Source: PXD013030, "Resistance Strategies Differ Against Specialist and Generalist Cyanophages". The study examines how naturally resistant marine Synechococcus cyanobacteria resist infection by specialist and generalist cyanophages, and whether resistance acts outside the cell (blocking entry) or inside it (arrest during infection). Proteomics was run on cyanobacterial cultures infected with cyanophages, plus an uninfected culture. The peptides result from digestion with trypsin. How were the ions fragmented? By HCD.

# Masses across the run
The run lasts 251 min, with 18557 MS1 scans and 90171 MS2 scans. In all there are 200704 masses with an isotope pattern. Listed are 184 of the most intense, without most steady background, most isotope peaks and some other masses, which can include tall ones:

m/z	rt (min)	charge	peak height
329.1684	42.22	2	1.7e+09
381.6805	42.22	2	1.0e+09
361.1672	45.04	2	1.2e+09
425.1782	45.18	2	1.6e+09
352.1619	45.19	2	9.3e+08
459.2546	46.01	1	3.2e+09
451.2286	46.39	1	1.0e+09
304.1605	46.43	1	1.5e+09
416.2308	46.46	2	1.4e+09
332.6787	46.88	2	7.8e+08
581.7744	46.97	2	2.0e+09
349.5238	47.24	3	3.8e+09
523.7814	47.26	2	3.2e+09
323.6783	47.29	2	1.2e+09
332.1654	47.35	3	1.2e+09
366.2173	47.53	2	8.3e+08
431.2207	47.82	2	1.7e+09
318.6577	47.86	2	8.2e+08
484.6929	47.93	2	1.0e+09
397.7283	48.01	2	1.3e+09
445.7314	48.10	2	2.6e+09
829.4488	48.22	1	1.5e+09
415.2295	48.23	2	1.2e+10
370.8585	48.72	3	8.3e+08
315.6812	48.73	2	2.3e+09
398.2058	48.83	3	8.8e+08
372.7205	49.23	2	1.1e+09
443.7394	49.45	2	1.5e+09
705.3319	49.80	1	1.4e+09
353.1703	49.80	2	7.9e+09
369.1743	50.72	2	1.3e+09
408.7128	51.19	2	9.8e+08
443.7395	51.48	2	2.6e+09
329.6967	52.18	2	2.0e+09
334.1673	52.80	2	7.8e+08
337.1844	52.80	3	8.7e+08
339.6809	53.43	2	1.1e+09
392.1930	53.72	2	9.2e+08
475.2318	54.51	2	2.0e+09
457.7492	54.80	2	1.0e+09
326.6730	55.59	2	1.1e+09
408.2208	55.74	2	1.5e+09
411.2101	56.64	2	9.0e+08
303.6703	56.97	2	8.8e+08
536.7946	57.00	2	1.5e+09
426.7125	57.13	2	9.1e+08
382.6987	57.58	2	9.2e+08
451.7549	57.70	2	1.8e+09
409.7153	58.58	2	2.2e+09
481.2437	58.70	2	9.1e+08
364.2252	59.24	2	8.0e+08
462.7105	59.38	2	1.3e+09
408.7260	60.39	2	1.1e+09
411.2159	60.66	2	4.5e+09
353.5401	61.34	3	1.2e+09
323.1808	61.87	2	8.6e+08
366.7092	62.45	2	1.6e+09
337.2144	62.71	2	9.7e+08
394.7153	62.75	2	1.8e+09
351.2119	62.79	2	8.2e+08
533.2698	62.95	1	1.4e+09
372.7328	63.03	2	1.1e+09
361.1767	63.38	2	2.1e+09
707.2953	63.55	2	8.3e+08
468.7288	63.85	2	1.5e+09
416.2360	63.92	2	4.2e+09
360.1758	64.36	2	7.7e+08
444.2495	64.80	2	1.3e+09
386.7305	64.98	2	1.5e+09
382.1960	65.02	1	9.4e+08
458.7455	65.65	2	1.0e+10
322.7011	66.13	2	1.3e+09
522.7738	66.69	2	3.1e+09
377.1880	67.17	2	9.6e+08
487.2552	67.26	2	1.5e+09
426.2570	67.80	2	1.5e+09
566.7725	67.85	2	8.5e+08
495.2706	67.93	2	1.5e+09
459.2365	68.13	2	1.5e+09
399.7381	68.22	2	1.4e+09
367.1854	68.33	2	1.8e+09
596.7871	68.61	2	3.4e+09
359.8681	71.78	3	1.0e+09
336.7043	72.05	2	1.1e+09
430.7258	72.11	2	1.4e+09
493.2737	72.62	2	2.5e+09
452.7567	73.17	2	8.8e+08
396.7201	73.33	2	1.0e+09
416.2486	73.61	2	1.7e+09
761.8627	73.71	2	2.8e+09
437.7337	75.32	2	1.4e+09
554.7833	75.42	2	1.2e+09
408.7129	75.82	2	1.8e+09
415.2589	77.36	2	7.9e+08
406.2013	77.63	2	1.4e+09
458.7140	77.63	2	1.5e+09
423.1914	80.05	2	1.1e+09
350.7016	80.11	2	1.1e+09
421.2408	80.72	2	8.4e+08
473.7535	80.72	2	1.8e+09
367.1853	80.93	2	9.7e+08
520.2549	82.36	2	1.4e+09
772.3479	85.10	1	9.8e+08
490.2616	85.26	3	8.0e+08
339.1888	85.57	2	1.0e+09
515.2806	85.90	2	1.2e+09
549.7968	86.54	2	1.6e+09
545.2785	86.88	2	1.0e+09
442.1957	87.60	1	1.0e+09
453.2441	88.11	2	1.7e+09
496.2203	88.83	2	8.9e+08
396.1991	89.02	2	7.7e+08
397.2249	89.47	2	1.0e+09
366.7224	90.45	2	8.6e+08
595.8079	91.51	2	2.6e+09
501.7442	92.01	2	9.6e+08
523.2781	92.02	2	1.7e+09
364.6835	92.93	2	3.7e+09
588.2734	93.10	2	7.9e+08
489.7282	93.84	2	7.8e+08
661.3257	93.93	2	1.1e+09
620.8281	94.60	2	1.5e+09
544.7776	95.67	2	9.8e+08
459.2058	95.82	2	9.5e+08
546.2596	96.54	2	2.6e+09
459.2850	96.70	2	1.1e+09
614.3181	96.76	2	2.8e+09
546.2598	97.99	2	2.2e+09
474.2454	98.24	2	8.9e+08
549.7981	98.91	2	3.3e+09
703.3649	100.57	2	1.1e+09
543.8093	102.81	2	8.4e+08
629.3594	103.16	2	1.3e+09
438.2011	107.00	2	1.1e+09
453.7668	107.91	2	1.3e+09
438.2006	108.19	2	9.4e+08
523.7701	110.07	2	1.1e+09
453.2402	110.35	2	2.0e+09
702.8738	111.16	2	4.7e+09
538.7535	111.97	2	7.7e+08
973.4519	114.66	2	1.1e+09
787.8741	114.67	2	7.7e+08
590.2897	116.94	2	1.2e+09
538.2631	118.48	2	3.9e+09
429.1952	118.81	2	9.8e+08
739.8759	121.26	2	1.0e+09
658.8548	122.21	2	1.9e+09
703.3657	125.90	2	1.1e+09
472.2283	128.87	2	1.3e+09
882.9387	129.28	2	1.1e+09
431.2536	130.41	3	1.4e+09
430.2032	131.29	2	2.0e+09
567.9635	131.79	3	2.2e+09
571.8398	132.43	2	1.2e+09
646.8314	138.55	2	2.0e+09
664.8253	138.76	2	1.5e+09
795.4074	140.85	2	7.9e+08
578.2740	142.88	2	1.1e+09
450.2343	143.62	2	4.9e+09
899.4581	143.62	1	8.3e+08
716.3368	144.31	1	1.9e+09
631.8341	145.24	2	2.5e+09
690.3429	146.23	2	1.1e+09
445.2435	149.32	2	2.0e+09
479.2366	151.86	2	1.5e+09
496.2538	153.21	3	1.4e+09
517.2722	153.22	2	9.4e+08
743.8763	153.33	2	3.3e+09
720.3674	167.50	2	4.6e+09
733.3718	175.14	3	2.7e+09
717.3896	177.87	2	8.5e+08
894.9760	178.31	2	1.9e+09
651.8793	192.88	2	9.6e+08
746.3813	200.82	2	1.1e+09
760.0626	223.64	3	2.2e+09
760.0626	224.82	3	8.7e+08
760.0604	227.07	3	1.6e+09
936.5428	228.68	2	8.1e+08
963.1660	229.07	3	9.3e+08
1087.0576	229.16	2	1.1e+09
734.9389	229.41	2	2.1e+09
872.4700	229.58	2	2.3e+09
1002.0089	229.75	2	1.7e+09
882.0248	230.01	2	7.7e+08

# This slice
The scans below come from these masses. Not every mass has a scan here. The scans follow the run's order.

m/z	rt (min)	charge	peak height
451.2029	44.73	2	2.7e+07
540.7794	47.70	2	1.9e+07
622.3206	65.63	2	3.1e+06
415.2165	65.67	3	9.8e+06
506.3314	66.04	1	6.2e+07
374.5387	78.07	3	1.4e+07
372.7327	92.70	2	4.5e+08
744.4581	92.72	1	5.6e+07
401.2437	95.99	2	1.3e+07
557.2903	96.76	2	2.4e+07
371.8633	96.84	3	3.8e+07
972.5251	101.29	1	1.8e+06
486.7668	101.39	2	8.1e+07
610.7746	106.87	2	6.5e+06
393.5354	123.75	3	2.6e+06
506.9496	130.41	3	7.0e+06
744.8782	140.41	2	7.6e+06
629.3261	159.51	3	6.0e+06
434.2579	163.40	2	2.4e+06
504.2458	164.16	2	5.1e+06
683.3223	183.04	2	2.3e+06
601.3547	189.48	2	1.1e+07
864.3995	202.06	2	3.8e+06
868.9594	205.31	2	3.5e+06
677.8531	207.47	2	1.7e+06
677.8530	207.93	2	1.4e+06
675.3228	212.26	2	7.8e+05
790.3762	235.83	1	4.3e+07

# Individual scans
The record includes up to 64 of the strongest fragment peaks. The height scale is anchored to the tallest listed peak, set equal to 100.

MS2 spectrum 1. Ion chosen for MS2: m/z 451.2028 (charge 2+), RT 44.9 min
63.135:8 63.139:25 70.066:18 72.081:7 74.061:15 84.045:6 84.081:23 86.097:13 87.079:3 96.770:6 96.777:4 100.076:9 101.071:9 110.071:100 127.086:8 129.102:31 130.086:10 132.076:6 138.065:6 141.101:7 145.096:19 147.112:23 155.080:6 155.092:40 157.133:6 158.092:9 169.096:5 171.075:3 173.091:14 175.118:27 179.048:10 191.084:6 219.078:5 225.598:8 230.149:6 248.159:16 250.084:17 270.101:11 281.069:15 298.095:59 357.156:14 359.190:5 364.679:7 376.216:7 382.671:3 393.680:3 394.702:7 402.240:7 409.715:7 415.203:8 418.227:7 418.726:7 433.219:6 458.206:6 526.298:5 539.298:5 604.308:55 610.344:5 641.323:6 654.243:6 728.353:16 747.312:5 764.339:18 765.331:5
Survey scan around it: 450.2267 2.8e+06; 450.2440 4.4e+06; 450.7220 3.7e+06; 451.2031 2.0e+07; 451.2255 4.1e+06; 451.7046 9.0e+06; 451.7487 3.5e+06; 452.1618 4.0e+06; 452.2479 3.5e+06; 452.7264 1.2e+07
Fragment assignments:
y1 +K: 147.11
y2 +T: 248.16
y3 +Q: 376.22
y5 +PM: 604.31
y6 +C[+57.0215]: 764.34
y6²⁺: 382.67
b2 +HC[+57.0215]: 298.10
b5 +PMQ: 654.24
y1-H2O: 129.10
y1-NH3: 130.09
y2-H2O: 230.15
y3-NH3: 359.19
y6-NH3: 747.31
a2: 270.10
PMQ internal: 357.16
PMQT internal: 458.21
imm(P): 70.07
imm(T): 74.06
imm(Q-NH3): 84.05
imm(K-NH3): 84.08
imm(Q): 101.07
imm(H): 110.07
Match: HC[+57.0215]PMQTK
Confidence: confident

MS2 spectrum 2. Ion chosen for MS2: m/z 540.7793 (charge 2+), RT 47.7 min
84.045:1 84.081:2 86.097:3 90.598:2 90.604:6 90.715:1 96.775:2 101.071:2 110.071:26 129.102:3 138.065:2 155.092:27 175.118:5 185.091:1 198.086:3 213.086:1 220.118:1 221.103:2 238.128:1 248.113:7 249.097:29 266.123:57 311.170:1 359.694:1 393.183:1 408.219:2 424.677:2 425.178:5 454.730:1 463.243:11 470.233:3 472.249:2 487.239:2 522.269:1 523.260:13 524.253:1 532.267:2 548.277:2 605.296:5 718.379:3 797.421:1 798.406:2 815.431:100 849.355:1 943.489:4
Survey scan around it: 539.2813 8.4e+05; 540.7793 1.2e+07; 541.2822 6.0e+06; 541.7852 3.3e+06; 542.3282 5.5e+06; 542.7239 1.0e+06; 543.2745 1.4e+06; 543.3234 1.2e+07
Fragment assignments:
y1 +R: 175.12
y5: 548.28
y6 +G: 605.30
y7 +L: 718.38
y7²⁺: 359.69
y8 +P: 815.43
y8²⁺: 408.22
y9 +Q: 943.49
y9²⁺: 472.25
b2 +HQ: 266.12
y8-H2O: 797.42
y8-NH3: 798.41
y9-H2O²⁺: 463.24
b2-H2O: 248.11
b2-NH3: 249.10
a2: 238.13
prec-NH3²⁺: 532.27
imm(Q-NH3): 84.05
imm(L/I): 86.10
imm(Q): 101.07
imm(H): 110.07
Match: HQPLGGTSQR
Confidence: confident

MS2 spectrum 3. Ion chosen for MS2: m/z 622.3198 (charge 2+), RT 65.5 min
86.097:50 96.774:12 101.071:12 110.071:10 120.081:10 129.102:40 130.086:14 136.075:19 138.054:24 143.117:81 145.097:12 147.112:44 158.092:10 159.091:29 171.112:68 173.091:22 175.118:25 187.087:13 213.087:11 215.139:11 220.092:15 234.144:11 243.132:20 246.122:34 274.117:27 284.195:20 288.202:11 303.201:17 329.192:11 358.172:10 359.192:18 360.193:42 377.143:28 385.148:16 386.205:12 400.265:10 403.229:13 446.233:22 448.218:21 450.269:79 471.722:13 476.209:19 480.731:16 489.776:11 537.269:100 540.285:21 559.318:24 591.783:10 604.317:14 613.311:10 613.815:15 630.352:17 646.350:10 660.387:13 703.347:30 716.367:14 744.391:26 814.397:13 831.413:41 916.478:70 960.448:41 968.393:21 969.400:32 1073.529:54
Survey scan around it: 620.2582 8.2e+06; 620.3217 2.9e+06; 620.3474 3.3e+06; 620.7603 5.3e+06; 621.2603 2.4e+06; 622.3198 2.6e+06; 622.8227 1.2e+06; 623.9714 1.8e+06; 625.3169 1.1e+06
Fragment assignments:
y1 +K: 147.11
y3 +QQ: 403.23
y4 +H: 540.29
y5 +Y: 703.35
y6 +Q: 831.41
y7 +E: 960.45
y7²⁺: 480.73
y8 +L: 1073.53
y8²⁺: 537.27
b2 +AV: 171.11
b3 +L: 284.20
y1-H2O: 129.10
y1-NH3: 130.09
y3-NH3: 386.21
y7-H2O²⁺: 471.72
a2: 143.12
prec-H2O²⁺: 613.31
prec-NH3²⁺: 613.82
LE-CO internal: 215.14
LE internal: 243.13
imm(L/I): 86.10
imm(Q): 101.07
imm(H): 110.07
imm(Y): 136.08
Match: AVLEQYHQQK
Confidence: confident

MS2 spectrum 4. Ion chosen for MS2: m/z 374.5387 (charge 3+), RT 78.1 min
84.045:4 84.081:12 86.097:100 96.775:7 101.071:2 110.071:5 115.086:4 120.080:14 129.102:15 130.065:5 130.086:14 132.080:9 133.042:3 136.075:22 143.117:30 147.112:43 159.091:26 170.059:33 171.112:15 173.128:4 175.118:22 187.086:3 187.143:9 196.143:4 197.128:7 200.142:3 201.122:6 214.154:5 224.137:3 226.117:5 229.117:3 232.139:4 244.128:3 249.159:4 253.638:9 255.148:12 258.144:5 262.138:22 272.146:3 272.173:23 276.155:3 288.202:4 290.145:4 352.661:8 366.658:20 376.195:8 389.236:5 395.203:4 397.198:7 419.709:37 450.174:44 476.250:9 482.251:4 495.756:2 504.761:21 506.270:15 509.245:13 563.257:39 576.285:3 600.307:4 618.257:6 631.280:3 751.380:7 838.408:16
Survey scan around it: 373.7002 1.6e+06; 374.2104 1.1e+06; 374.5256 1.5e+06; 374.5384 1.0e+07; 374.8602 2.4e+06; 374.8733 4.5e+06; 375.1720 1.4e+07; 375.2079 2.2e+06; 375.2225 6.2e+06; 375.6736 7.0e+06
Fragment assignments:
y1 +R: 175.12
y2 +G: 232.14
y3 +Y: 395.20
y4 +N: 509.25
y6 +GK[+57.0215]: 751.38
y6²⁺: 376.20
y7 +S: 838.41
y7²⁺: 419.71
y8²⁺ +L: 476.25
y9²⁺ +G: 504.76
b2 +LG: 171.11
y9-H2O²⁺: 495.76
a2: 143.12
GLS internal: 258.14
imm(L/I): 86.10
imm(Y): 136.08
Match: LGLSGK[+57.0215]NYGR
Confidence: leaning

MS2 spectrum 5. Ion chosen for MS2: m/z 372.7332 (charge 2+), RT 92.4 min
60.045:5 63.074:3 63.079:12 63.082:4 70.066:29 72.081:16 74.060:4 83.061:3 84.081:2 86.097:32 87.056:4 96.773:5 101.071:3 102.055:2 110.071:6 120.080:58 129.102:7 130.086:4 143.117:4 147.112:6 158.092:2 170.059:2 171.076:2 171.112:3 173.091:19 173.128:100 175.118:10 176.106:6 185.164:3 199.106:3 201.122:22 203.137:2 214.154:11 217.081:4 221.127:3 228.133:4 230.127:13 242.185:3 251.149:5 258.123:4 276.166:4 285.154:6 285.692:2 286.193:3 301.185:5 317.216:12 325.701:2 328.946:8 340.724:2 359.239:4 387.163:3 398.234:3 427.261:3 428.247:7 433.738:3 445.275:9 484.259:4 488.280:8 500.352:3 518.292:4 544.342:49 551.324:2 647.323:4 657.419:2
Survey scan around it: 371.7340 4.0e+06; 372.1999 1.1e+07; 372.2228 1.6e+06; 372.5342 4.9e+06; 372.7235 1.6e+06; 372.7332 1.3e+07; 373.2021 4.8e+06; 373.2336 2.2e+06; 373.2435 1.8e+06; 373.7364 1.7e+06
Fragment assignments:
y1 +K: 147.11
y3 +GL: 317.22
y4 +Q: 445.28
y5 +V: 544.34
y6 +L: 657.42
b2 +SL: 201.12
b4 +VQ: 428.25
y1-H2O: 129.10
y1-NH3: 130.09
y2-H2O: 242.19
y4-H2O: 427.26
a1: 60.05
a2: 173.13
GL-CO internal: 143.12
GL internal: 171.11
VQ internal: 228.13
VQG internal: 285.15
LVQG internal: 398.23
imm(V): 72.08
imm(K-NH3): 84.08
imm(L/I): 86.10
imm(Q): 101.07
Match: SLVQGLK
Confidence: fairly confident

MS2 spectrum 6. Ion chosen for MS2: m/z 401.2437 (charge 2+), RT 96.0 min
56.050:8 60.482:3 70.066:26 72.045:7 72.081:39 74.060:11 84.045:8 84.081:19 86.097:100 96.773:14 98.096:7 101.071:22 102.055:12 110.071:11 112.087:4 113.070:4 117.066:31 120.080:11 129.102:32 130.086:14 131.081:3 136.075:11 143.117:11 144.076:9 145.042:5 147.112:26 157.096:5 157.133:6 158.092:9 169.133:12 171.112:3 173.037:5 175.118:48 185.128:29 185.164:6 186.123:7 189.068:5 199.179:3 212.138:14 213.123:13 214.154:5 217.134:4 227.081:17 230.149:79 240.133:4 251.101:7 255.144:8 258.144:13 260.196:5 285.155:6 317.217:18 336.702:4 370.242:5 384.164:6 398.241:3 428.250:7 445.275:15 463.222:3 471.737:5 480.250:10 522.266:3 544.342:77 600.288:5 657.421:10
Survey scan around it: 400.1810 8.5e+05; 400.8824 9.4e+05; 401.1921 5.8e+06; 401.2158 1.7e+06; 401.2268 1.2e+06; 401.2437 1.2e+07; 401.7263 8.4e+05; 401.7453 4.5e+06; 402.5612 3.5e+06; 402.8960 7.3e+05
Against scan 5, the neutral mass is about 57.02 Da heavier. Shared peaks include scan 5's y1, y3, y4, y5 and y6. Shifted by that mass: scan 5's b2 to 258.14.
Fragment assignments:
y1 +K: 147.11
y2 +L: 260.20
y3 +G: 317.22
y4 +Q: 445.28
y5 +V: 544.34
y6 +L: 657.42
b2 +[+57.0215]-SL: 258.14
y1-H2O: 129.10
y1-NH3: 130.09
y4-NH3: 428.25
b2-H2O: 240.13
a1: 117.07
a2: 230.15
GL-CO internal: 143.12
GL internal: 171.11
VQG internal: 285.16
imm(V): 72.08
imm(Q-NH3): 84.05
imm(K-NH3): 84.08
imm(L/I): 86.10
imm(Q): 101.07
Match: [+57.0215]-SLVQGLK
Confidence: fairly confident

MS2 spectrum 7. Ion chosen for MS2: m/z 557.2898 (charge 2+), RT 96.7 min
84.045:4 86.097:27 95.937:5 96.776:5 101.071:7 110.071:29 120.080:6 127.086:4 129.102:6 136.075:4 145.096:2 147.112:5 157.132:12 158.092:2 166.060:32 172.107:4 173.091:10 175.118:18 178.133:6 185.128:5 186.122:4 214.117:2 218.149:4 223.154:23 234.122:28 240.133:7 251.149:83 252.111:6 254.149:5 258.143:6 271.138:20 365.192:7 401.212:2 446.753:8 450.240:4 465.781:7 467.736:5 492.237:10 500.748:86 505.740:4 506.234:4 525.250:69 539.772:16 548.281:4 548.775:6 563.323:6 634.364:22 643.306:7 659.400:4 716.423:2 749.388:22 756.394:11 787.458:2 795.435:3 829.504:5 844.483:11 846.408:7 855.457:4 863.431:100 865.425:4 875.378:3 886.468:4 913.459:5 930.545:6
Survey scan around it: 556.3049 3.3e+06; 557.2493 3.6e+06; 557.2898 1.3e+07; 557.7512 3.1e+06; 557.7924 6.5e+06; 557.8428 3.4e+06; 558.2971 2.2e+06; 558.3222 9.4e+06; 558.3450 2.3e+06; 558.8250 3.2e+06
Fragment assignments:
y1 +R: 175.12
y3 +QF: 450.24
y4 +L: 563.32
y5 +A: 634.36
y6 +D: 749.39
y7 +N: 863.43
y8²⁺ +H: 500.75
b2 +LH: 251.15
b3 +N: 365.19
y1-NH3: 158.09
y7-NH3: 846.41
y8-NH3²⁺: 492.24
a2: 223.15
prec-H2O²⁺: 548.28
prec-NH3²⁺: 548.78
AL-CO internal: 157.13
AL internal: 185.13
imm(Q-NH3): 84.05
imm(L/I): 86.10
imm(Q): 101.07
imm(H): 110.07
imm(F): 120.08
Match: LHNDALQFR
Confidence: confident

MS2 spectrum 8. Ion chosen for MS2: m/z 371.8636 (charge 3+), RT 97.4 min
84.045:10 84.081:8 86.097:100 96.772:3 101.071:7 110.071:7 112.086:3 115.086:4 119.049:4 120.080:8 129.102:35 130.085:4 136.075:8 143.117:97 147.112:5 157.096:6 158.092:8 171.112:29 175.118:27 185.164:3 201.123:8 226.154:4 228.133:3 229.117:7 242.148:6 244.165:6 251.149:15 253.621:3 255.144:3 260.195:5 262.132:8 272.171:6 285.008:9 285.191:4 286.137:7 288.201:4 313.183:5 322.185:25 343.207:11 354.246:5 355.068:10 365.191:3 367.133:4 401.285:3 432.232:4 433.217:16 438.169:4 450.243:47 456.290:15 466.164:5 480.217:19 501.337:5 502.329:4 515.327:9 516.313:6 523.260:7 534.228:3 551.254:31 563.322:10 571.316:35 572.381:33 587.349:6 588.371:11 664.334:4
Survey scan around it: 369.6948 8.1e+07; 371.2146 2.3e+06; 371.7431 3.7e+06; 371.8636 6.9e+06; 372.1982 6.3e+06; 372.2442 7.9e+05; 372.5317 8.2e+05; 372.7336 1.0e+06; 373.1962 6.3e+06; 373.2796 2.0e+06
Same neutral mass as scan 7, in a different charge state. Shared peaks include that scan's b2, b3, y1, y3 and y4.
Fragment assignments:
y1 +R: 175.12
y2 +F: 322.19
y3 +Q: 450.24
y4 +L: 563.32
b2 +LH: 251.15
b3 +N: 365.19
b4 +D: 480.22
b5 +A: 551.25
b6 +L: 664.33
y1-NH3: 158.09
y3-H2O: 432.23
y3-NH3: 433.22
b5-NH3: 534.23
a5: 523.26
ALQ internal: 313.18
HND internal: 367.13
HNDA internal: 438.17
imm(Q-NH3): 84.05
imm(L/I): 86.10
imm(Q): 101.07
imm(H): 110.07
imm(R-NH3): 112.09
imm(F): 120.08
Match: LHNDALQFR
Confidence: confident

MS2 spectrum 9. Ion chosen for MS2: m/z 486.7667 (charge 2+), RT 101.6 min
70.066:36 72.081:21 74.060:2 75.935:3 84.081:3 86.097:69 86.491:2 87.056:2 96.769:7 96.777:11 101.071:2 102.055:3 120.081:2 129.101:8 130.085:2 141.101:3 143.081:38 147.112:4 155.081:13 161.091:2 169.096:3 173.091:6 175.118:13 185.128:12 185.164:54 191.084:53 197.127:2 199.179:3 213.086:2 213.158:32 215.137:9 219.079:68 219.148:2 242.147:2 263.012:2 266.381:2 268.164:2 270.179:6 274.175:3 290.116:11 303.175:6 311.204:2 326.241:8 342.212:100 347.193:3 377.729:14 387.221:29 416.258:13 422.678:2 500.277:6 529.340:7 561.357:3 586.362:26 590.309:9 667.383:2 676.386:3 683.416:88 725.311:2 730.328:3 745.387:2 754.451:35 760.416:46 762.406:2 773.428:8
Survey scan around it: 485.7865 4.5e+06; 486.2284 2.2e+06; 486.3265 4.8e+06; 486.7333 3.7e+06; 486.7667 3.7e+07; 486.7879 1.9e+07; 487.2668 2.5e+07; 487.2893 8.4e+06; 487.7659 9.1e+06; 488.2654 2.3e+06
Fragment assignments:
y1 +R: 175.12
y2 +Q: 303.18
y3 +I: 416.26
y4 +I: 529.34
y5 +G: 586.36
y6 +P: 683.42
y6²⁺: 342.21
y7 +A: 754.45
y7²⁺: 377.73
b2 +SM: 219.08
b3 +A: 290.12
a2: 191.08
AP-CO internal: 141.10
PG internal: 155.08
AP internal: 169.10
IQ internal: 242.15
PGI internal: 268.16
imm(P): 70.07
imm(L/I): 86.10
imm(Q): 101.07
Match: SMAPGIIQR
Confidence: confident

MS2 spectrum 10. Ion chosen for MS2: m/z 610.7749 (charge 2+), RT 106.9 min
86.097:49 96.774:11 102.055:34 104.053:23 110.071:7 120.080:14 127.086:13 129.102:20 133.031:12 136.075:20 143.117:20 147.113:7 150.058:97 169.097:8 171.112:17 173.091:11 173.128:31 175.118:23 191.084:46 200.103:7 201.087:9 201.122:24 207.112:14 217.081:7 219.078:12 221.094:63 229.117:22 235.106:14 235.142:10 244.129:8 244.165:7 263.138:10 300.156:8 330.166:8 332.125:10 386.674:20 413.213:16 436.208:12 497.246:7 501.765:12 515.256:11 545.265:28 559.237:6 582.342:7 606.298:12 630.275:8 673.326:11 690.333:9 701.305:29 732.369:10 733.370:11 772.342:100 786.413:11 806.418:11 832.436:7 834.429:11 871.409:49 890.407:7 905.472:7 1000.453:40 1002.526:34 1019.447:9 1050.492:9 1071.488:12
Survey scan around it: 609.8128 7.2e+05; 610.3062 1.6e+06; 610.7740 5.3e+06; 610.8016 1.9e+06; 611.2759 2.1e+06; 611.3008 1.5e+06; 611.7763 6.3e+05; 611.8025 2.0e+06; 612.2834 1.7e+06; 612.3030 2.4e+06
Fragment assignments:
y1 +M: 150.06
y2 +A: 221.09
b2 +KD: 244.13
b5 +EAD: 559.24
b6 +A: 630.28
b7 +A: 701.31
b8 +A: 772.34
b8²⁺: 386.67
b9 +V: 871.41
b9²⁺: 436.21
b10 +E: 1000.45
b11 +A: 1071.49
y3-H2O: 332.13
AVE internal: 300.16
imm(E): 102.06
imm(M): 104.05
Match: KDEADAAAVEAM
Confidence: confident

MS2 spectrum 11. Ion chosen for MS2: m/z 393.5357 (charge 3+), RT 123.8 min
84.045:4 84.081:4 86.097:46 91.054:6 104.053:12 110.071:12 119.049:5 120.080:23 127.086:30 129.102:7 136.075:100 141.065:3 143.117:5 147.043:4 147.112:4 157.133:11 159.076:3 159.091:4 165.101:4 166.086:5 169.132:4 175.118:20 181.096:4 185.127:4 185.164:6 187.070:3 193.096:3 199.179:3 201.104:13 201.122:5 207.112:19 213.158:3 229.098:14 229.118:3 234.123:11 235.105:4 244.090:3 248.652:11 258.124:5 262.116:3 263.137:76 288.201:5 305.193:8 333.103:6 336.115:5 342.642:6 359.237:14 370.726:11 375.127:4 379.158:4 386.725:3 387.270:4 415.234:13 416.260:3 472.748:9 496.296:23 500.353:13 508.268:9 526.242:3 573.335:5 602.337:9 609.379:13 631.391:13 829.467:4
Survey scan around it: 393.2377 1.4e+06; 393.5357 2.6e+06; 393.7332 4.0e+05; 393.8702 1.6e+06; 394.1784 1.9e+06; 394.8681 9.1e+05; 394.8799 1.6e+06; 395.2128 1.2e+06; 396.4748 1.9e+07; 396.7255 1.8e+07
Fragment assignments:
y1 +R: 175.12
y2 +L: 288.20
y3 +A: 359.24
y4 +H: 496.30
y4²⁺: 248.65
y5 +L: 609.38
y5²⁺: 305.19
y6²⁺ +Y: 386.73
y7 +G: 829.47
y7²⁺: 415.23
y8²⁺ +D: 472.75
y9²⁺ +A: 508.27
b2 +YA: 235.11
a2: 207.11
AL-CO internal: 157.13
AD-CO internal: 159.08
AL internal: 185.13
AD internal: 187.07
ADG internal: 244.09
DGY internal: 336.12
imm(L/I): 86.10
imm(H): 110.07
imm(Y): 136.08
Match: YADGYLHALR
Confidence: fairly confident
Also possible: YADGYIHALR (doubtful)
These differ only by I and L, which have the same mass.

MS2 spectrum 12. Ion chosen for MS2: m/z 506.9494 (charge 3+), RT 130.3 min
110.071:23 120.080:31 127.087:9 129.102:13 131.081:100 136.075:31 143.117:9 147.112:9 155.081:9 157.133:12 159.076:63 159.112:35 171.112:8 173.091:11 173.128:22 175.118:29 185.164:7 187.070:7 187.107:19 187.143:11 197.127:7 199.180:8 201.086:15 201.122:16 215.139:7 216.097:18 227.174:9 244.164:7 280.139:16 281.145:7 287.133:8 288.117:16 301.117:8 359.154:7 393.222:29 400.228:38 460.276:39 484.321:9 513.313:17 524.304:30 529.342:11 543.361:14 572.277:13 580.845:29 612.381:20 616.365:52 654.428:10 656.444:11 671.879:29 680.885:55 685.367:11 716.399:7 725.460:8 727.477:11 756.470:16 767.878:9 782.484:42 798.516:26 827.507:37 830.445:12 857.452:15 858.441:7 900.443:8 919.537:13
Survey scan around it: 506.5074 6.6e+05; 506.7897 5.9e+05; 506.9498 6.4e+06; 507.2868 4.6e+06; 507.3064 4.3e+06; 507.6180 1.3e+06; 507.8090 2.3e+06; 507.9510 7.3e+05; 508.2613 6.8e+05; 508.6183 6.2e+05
Fragment assignments: none
Match: no peptide assigned

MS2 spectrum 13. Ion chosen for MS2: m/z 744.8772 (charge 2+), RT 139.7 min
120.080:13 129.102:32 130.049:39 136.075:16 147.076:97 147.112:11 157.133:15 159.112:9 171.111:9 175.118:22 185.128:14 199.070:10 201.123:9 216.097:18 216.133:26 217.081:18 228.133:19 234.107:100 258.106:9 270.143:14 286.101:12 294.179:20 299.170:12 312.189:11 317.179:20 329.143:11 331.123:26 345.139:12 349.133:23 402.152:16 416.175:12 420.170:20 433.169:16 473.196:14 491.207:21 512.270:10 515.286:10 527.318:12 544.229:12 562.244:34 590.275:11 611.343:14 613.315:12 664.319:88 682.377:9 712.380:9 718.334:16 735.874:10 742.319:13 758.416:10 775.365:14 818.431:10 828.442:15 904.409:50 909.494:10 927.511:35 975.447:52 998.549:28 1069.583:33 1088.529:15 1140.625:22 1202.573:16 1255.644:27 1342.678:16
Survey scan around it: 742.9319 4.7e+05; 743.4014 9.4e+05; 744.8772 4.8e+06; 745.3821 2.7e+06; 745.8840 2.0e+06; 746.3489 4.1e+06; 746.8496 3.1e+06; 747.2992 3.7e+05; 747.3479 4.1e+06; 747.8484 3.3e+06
Fragment assignments:
y1 +Q: 147.08
y2 +S: 234.11
y3 +D: 349.13
y4 +A: 420.17
y5 +A: 491.21
y6 +A: 562.24
b2 +SK: 216.13
b3 +T: 317.18
b5 +PL: 527.32
b8 +TEA: 828.44
b9 +V: 927.51
b10 +A: 998.55
b11 +A: 1069.58
b12 +A: 1140.63
b13 +D: 1255.64
b14 +S: 1342.68
y1-NH3: 130.05
y2-H2O: 216.10
y2-NH3: 217.08
y3-H2O: 331.12
y5-H2O: 473.20
y6-H2O: 544.23
b3-H2O: 299.17
b6-NH3: 611.34
b9-H2O: 909.49
prec-H2O²⁺: 735.87
AV internal: 171.11
AAD internal: 258.11
TPL-H2O internal: 294.18
TPL internal: 312.19
AAAD internal: 329.14
AADS internal: 345.14
PLTEA internal: 512.27
Match: SKTPLTEAVAAADSQ
Confidence: confident

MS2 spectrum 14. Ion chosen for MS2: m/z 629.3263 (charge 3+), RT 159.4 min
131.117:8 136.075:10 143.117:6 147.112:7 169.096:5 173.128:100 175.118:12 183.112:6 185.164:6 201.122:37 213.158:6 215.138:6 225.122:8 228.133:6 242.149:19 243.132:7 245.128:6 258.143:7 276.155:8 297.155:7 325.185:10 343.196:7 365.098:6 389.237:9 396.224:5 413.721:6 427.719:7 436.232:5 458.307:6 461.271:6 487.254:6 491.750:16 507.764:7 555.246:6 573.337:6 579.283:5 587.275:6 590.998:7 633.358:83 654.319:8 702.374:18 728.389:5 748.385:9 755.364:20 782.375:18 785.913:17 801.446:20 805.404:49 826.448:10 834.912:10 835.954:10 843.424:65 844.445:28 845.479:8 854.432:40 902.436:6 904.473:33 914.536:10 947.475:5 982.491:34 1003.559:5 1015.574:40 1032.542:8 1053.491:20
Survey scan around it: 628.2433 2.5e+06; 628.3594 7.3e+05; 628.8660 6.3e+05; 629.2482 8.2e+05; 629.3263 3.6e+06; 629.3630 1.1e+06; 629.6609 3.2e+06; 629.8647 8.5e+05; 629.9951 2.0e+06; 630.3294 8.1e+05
Fragment assignments:
y1 +K: 147.11
y2 +E: 276.16
y3 +L: 389.24
y5 +PF: 633.36
y6 +D: 748.39
y7 +G: 805.40
y8 +V: 904.47
y9 +Q: 1032.54
y14²⁺: 785.91
y15²⁺ +D: 843.42
b2 +SL: 201.12
b5 +DDR: 587.28
b7 +PA: 755.36
b8 +V: 854.43
b8²⁺: 427.72
b9 +Q: 982.49
b9²⁺: 491.75
y2-H2O: 258.14
y9-H2O²⁺: 507.76
y15-NH3²⁺: 834.91
b2-H2O: 183.11
a2: 173.13
PA internal: 169.10
LE-CO internal: 215.14
LE-H2O internal: 225.12
VQ internal: 228.13
LE internal: 243.13
PF internal: 245.13
PAVQ internal: 396.22
PFLE internal: 487.25
Match: SLDDRPAVQVGDPFLEK
Confidence: fairly confident
Also possible: SIDDRPAVQVGDPFLEK (doubtful)
These differ only by I and L, which have the same mass.

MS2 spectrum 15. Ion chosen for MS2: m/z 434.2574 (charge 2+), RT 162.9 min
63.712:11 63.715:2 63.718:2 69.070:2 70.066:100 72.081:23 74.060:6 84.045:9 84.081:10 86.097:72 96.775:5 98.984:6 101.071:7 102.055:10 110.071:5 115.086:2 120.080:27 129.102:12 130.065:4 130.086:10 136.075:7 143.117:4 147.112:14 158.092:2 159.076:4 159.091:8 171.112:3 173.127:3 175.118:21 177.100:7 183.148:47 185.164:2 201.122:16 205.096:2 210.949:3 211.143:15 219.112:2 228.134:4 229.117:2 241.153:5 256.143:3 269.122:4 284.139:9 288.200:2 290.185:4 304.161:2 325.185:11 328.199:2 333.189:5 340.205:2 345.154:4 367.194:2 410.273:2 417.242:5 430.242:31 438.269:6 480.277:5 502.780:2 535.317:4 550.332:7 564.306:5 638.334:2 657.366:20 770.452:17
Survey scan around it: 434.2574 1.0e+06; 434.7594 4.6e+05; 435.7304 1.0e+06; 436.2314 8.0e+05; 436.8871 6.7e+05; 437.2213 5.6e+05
Fragment assignments:
y1 +K: 147.11
y2 +W: 333.19
y3 +P: 430.24
y5 +NL: 657.37
y6 +L: 770.45
b2 +PL: 211.14
b3 +N: 325.19
b4 +L: 438.27
b5 +P: 535.32
y1-H2O: 129.10
y1-NH3: 130.09
a2: 183.15
a4: 410.27
LN internal: 228.13
PW-CO internal: 256.14
PW internal: 284.14
imm(P): 70.07
imm(K-NH3): 84.08
imm(L/I): 86.10
imm(W): 159.09
Match: PLNLPWK
Confidence: confident

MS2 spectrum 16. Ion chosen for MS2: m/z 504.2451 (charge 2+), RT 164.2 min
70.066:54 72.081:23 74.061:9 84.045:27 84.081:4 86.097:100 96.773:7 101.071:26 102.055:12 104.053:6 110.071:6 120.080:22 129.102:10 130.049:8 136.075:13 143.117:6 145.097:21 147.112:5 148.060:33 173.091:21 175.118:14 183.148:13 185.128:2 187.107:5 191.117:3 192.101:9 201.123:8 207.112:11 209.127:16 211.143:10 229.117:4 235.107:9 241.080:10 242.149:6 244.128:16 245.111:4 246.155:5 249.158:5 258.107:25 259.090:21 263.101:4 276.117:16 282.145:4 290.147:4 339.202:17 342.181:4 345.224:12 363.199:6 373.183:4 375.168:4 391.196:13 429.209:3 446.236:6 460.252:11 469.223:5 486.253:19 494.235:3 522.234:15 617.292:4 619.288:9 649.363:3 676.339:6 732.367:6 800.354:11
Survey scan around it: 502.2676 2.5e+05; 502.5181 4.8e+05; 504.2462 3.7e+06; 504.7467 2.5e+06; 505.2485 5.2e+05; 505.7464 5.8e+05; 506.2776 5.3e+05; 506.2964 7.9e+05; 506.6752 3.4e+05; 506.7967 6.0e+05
Fragment assignments:
y1 +E: 148.06
y2 +Q: 276.12
y4 +PL: 486.25
y5 +M: 617.29
b2 +TA: 173.09
b3 +A: 244.13
b4 +F: 391.20
b5 +M: 522.23
b6 +P: 619.29
b7 +L: 732.37
y1-H2O: 130.05
y2-H2O: 258.11
y2-NH3: 259.09
y4-NH3: 469.22
b4-H2O: 373.18
a1: 74.06
a2: 145.10
a4: 363.20
PL-CO internal: 183.15
PL internal: 211.14
LQ internal: 242.15
AAF internal: 290.15
PLQ internal: 339.20
MPL internal: 342.18
imm(P): 70.07
imm(E-H2O): 84.05
imm(L/I): 86.10
imm(Q): 101.07
imm(E): 102.06
imm(M): 104.05
imm(F): 120.08
Match: TAAFMPLQE
Confidence: confident

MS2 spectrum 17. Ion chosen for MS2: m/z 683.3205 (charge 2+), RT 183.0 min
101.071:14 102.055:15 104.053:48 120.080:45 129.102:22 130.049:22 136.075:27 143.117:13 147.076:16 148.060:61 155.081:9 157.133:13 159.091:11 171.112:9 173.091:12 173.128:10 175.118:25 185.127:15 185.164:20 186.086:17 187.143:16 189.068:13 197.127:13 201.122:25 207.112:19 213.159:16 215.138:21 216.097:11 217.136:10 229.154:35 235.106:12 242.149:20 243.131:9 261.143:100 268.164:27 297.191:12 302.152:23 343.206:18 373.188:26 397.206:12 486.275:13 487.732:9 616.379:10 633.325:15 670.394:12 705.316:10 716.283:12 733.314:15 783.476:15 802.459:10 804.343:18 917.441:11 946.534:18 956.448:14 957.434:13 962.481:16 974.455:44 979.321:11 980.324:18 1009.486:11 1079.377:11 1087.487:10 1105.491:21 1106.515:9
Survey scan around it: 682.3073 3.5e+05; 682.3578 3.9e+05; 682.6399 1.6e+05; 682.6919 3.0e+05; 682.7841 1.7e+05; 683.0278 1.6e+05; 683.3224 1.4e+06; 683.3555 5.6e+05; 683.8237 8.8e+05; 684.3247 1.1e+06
Fragment assignments:
y1 +E: 148.06
y2 +I: 261.14
y6: 633.33
b2 +AN: 186.09
b7: 733.31
b8 +A: 804.34
b9 +L: 917.44
b10 +G: 974.46
b11 +M: 1105.49
y1-H2O: 130.05
y2-H2O: 243.13
b7-NH3: 716.28
b10-H2O: 956.45
b10-NH3: 957.43
b11-H2O: 1087.49
a7: 705.32
GIA internal: 242.15
LGM internal: 302.15
ALGM internal: 373.19
imm(E): 102.06
imm(M): 104.05
Match: ANETM[+15.9949]GIALGMIE
Confidence: confident

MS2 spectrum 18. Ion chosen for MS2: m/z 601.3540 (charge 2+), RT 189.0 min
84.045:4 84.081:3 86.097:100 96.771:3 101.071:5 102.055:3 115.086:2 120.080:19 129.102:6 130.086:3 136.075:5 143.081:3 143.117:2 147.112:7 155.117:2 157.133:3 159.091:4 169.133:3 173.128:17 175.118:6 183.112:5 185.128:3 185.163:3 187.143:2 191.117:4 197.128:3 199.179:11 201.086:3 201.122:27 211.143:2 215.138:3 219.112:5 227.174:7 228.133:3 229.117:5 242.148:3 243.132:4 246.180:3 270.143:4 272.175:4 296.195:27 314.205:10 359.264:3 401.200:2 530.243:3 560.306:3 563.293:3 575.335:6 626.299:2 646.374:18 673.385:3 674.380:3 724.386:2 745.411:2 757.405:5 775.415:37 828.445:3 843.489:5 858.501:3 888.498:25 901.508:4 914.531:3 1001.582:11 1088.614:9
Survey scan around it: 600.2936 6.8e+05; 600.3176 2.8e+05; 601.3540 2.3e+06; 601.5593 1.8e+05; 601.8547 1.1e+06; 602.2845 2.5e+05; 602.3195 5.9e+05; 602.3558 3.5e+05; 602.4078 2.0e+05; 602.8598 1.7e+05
Fragment assignments:
y1 +K: 147.11
y2 +V: 246.18
y3 +L: 359.26
y5 +SE: 575.34
y6 +A: 646.37
y7 +E: 775.42
y8 +L: 888.50
y9 +L: 1001.58
y10 +S: 1088.61
b2 +LS: 201.12
b3 +L: 314.21
y1-H2O: 129.10
y1-NH3: 130.09
y7-H2O: 757.41
b2-H2O: 183.11
b3-H2O: 296.20
a2: 173.13
LL-CO internal: 199.18
EA internal: 201.09
LE-CO internal: 215.14
LL internal: 227.17
LE internal: 243.13
LEAS internal: 401.20
imm(E-H2O): 84.05
imm(K-NH3): 84.08
imm(L/I): 86.10
imm(E): 102.06
Match: LSLLEASELVK
Confidence: confident

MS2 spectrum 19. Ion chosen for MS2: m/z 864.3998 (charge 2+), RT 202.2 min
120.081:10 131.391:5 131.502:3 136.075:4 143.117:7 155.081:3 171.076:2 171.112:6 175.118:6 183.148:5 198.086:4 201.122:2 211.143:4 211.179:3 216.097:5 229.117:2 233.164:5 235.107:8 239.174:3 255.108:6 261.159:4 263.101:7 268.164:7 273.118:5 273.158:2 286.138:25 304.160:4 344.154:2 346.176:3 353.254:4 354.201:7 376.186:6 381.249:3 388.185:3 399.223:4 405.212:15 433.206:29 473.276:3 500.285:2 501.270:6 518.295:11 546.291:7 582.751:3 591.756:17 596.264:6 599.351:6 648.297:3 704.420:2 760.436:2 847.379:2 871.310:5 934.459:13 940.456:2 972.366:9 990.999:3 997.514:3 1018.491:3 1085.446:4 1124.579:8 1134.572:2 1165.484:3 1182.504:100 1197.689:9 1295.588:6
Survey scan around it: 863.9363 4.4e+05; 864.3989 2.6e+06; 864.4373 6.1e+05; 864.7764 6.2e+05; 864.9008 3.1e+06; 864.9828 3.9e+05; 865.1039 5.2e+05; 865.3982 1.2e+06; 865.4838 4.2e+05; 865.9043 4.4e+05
Fragment assignments:
y1 +R: 175.12
y2 +E: 304.16
y4 +YE: 596.26
y7 +TC[+57.0215]D: 972.37
y8 +L: 1085.45
y9 +P: 1182.50
y9²⁺: 591.76
y10²⁺ +L: 648.30
b2 +GI: 171.11
b3 +D: 286.14
b4 +F: 433.21
b5 +L: 546.29
b11: 1295.59
y9-NH3: 1165.48
y9-H2O²⁺: 582.75
a2: 143.12
a4: 405.21
a5: 518.30
LP-CO internal: 183.15
ID-CO internal: 201.12
LP internal: 211.14
ID internal: 229.12
FL-CO internal: 233.16
DF-CO internal: 235.11
FL internal: 261.16
DF internal: 263.10
IDF internal: 376.19
imm(F): 120.08
imm(Y): 136.08
Match: GIDFLPLTC[+57.0215]DYEER
Confidence: confident

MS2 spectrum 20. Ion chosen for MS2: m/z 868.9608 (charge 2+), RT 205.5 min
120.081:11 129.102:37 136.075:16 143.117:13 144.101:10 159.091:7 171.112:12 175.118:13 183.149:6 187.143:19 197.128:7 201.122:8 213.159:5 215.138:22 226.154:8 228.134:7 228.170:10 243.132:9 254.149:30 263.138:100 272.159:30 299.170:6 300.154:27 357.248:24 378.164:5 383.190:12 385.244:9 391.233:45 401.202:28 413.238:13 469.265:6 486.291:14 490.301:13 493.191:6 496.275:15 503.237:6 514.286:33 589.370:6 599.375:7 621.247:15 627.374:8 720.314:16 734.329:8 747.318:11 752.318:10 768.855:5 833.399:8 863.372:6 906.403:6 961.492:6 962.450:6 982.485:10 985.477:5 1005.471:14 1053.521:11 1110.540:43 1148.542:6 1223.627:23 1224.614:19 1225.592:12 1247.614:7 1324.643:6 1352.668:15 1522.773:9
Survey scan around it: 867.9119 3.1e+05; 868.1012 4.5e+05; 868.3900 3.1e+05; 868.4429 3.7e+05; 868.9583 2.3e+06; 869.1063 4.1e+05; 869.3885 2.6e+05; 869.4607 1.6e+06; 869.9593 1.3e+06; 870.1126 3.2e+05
Fragment assignments:
y2 +PF: 263.14
y3 +K: 391.23
y4 +V: 490.30
y5 +V: 589.37
y8 +DDY: 982.49
y9 +A: 1053.52
y10 +G: 1110.54
y11 +L: 1223.63
y12 +E: 1352.67
y14 +GL: 1522.77
b2 +IT: 215.14
b3 +G: 272.16
b4 +L: 385.24
b5 +E: 514.29
b6 +L: 627.37
b10: 985.48
b11 +Y: 1148.54
b12 +V: 1247.61
b2-H2O: 197.13
b3-H2O: 254.15
b5-H2O: 496.28
a2: 187.14
a4: 357.25
a5: 486.29
a6: 599.38
GL-CO internal: 143.12
GL internal: 171.11
KP internal: 226.15
VK internal: 228.17
LE internal: 243.13
GLE internal: 300.15
DYV internal: 378.16
TGLE internal: 401.20
GLEL internal: 413.24
DDYV internal: 493.19
imm(F): 120.08
imm(Y): 136.08
Match: ITGLELGADDYVVKPF
Confidence: confident

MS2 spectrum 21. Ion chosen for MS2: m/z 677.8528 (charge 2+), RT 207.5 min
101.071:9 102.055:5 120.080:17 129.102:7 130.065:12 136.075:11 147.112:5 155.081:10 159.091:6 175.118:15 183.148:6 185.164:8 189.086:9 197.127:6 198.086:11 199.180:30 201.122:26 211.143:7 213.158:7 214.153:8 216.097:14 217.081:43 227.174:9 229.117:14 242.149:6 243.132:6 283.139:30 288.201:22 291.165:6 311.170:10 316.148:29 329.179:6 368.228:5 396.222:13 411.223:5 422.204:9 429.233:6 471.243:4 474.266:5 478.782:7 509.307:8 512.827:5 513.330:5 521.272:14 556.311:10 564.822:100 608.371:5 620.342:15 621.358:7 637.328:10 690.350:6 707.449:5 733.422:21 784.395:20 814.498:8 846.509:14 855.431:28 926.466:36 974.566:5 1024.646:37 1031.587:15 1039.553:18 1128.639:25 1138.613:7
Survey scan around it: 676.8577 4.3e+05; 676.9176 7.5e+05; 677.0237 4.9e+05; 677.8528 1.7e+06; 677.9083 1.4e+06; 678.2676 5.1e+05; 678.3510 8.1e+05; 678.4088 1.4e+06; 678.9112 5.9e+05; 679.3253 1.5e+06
Fragment assignments:
y1 +R: 175.12
y2 +L: 288.20
y4 +AD: 474.27
y5 +Y: 637.33
y6 +F: 784.40
y7 +A: 855.43
y8 +A: 926.47
y9 +L: 1039.55
y10 +V: 1138.61
b2 +SE: 217.08
b3 +V: 316.15
b4 +L: 429.23
b4-H2O: 411.22
a2: 189.09
imm(E): 102.06
imm(F): 120.08
imm(Y): 136.08
Match: SEVLAAFYADLR
Confidence: confident

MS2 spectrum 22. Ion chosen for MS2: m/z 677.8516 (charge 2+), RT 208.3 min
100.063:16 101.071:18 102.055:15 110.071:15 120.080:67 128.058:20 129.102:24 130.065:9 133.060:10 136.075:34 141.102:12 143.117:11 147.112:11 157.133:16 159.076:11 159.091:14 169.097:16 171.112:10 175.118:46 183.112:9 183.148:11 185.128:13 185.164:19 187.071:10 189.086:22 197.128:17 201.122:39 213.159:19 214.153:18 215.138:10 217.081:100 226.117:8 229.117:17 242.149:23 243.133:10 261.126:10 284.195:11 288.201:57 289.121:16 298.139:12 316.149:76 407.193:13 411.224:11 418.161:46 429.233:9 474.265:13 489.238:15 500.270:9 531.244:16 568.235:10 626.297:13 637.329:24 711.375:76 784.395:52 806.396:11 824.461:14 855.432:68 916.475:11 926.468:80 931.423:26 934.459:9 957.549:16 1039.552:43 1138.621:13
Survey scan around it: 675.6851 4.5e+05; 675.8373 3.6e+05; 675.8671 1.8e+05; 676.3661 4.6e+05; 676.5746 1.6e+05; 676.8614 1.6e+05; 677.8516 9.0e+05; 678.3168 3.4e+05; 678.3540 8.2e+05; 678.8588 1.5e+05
Same precursor as scan 21. The peaks in common include that scan's y2, y4, y5, y6, y7, y8, y9 and y10.
Fragment assignments:
y1 +R: 175.12
y2 +L: 288.20
y4 +AD: 474.27
y5 +Y: 637.33
y6 +F: 784.40
y7 +A: 855.43
y8 +A: 926.47
y9 +L: 1039.55
y10 +V: 1138.62
b2 +SE: 217.08
b3 +V: 316.15
b4 +L: 429.23
b5 +A: 500.27
b3-H2O: 298.14
b4-H2O: 411.22
b9-H2O: 934.46
a2: 189.09
LA-CO internal: 157.13
AD-CO internal: 159.08
LA internal: 185.13
VL-CO internal: 185.16
AD internal: 187.07
EV-CO internal: 201.12
VL internal: 213.16
EV internal: 229.12
VLA internal: 284.20
imm(E): 102.06
imm(F): 120.08
imm(Y): 136.08
Match: SEVLAAFYADLR
Confidence: confident

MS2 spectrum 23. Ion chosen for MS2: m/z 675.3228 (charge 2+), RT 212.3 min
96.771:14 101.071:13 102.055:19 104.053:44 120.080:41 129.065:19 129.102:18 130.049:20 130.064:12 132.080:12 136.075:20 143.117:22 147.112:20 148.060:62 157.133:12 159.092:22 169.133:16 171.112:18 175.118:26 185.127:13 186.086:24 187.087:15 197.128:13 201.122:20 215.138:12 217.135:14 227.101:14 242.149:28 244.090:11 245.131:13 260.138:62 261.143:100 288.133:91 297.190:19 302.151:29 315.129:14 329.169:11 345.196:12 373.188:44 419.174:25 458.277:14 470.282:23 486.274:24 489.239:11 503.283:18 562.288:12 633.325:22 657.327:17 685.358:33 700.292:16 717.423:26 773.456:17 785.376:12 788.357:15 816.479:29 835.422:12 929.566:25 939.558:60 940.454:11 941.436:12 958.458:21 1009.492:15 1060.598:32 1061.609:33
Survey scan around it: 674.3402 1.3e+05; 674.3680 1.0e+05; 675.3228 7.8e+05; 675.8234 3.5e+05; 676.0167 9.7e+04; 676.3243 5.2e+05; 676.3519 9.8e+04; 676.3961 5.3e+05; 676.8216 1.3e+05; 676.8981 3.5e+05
Relative to scan 17, this peptide measures about 16.00 Da lighter. Shared peaks include that scan's b2, y1, y2 and y6. Shifted by that mass: that scan's b8 to 788.36, b10 to 958.46.
Fragment assignments:
y1 +E: 148.06
y2 +I: 261.14
y5 +LGM: 562.29
y6 +A: 633.33
b2 +AN: 186.09
b3 +E: 315.13
b8: 788.36
b10 +LG: 958.46
y1-H2O: 130.05
b7-NH3: 700.29
b10-H2O: 940.45
b10-NH3: 941.44
GIA internal: 242.15
MGI internal: 302.15
MGIA internal: 373.19
imm(E): 102.06
imm(M): 104.05
Match: ANETMGIALGMIE
Confidence: confident

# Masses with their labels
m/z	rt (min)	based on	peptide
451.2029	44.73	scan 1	HC[+57.0215]PMQTK
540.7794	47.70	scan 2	HQPLGGTSQR
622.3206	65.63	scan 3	AVLEQYHQQK
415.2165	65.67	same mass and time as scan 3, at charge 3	AVLEQYHQQK
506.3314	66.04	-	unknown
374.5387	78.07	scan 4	LGLSGK[+57.0215]NYGR (uncertain)
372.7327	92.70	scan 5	SLVQGLK
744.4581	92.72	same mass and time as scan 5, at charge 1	SLVQGLK
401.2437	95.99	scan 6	[+57.0215]-SLVQGLK
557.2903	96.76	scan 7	LHNDALQFR
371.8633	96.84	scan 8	LHNDALQFR
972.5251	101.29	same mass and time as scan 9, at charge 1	SMAPGIIQR
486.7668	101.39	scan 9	SMAPGIIQR
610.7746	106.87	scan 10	KDEADAAAVEAM
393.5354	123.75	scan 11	YADGYLHALR
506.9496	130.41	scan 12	unknown
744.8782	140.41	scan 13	SKTPLTEAVAAADSQ
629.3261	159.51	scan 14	SLDDRPAVQVGDPFLEK
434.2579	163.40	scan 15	PLNLPWK
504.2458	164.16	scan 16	TAAFMPLQE
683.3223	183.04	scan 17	ANETM[+15.9949]GIALGMIE
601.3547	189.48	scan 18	LSLLEASELVK
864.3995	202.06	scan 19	GIDFLPLTC[+57.0215]DYEER
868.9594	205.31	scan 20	ITGLELGADDYVVKPF
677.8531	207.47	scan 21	SEVLAAFYADLR
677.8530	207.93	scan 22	SEVLAAFYADLR
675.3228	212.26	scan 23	ANETMGIALGMIE
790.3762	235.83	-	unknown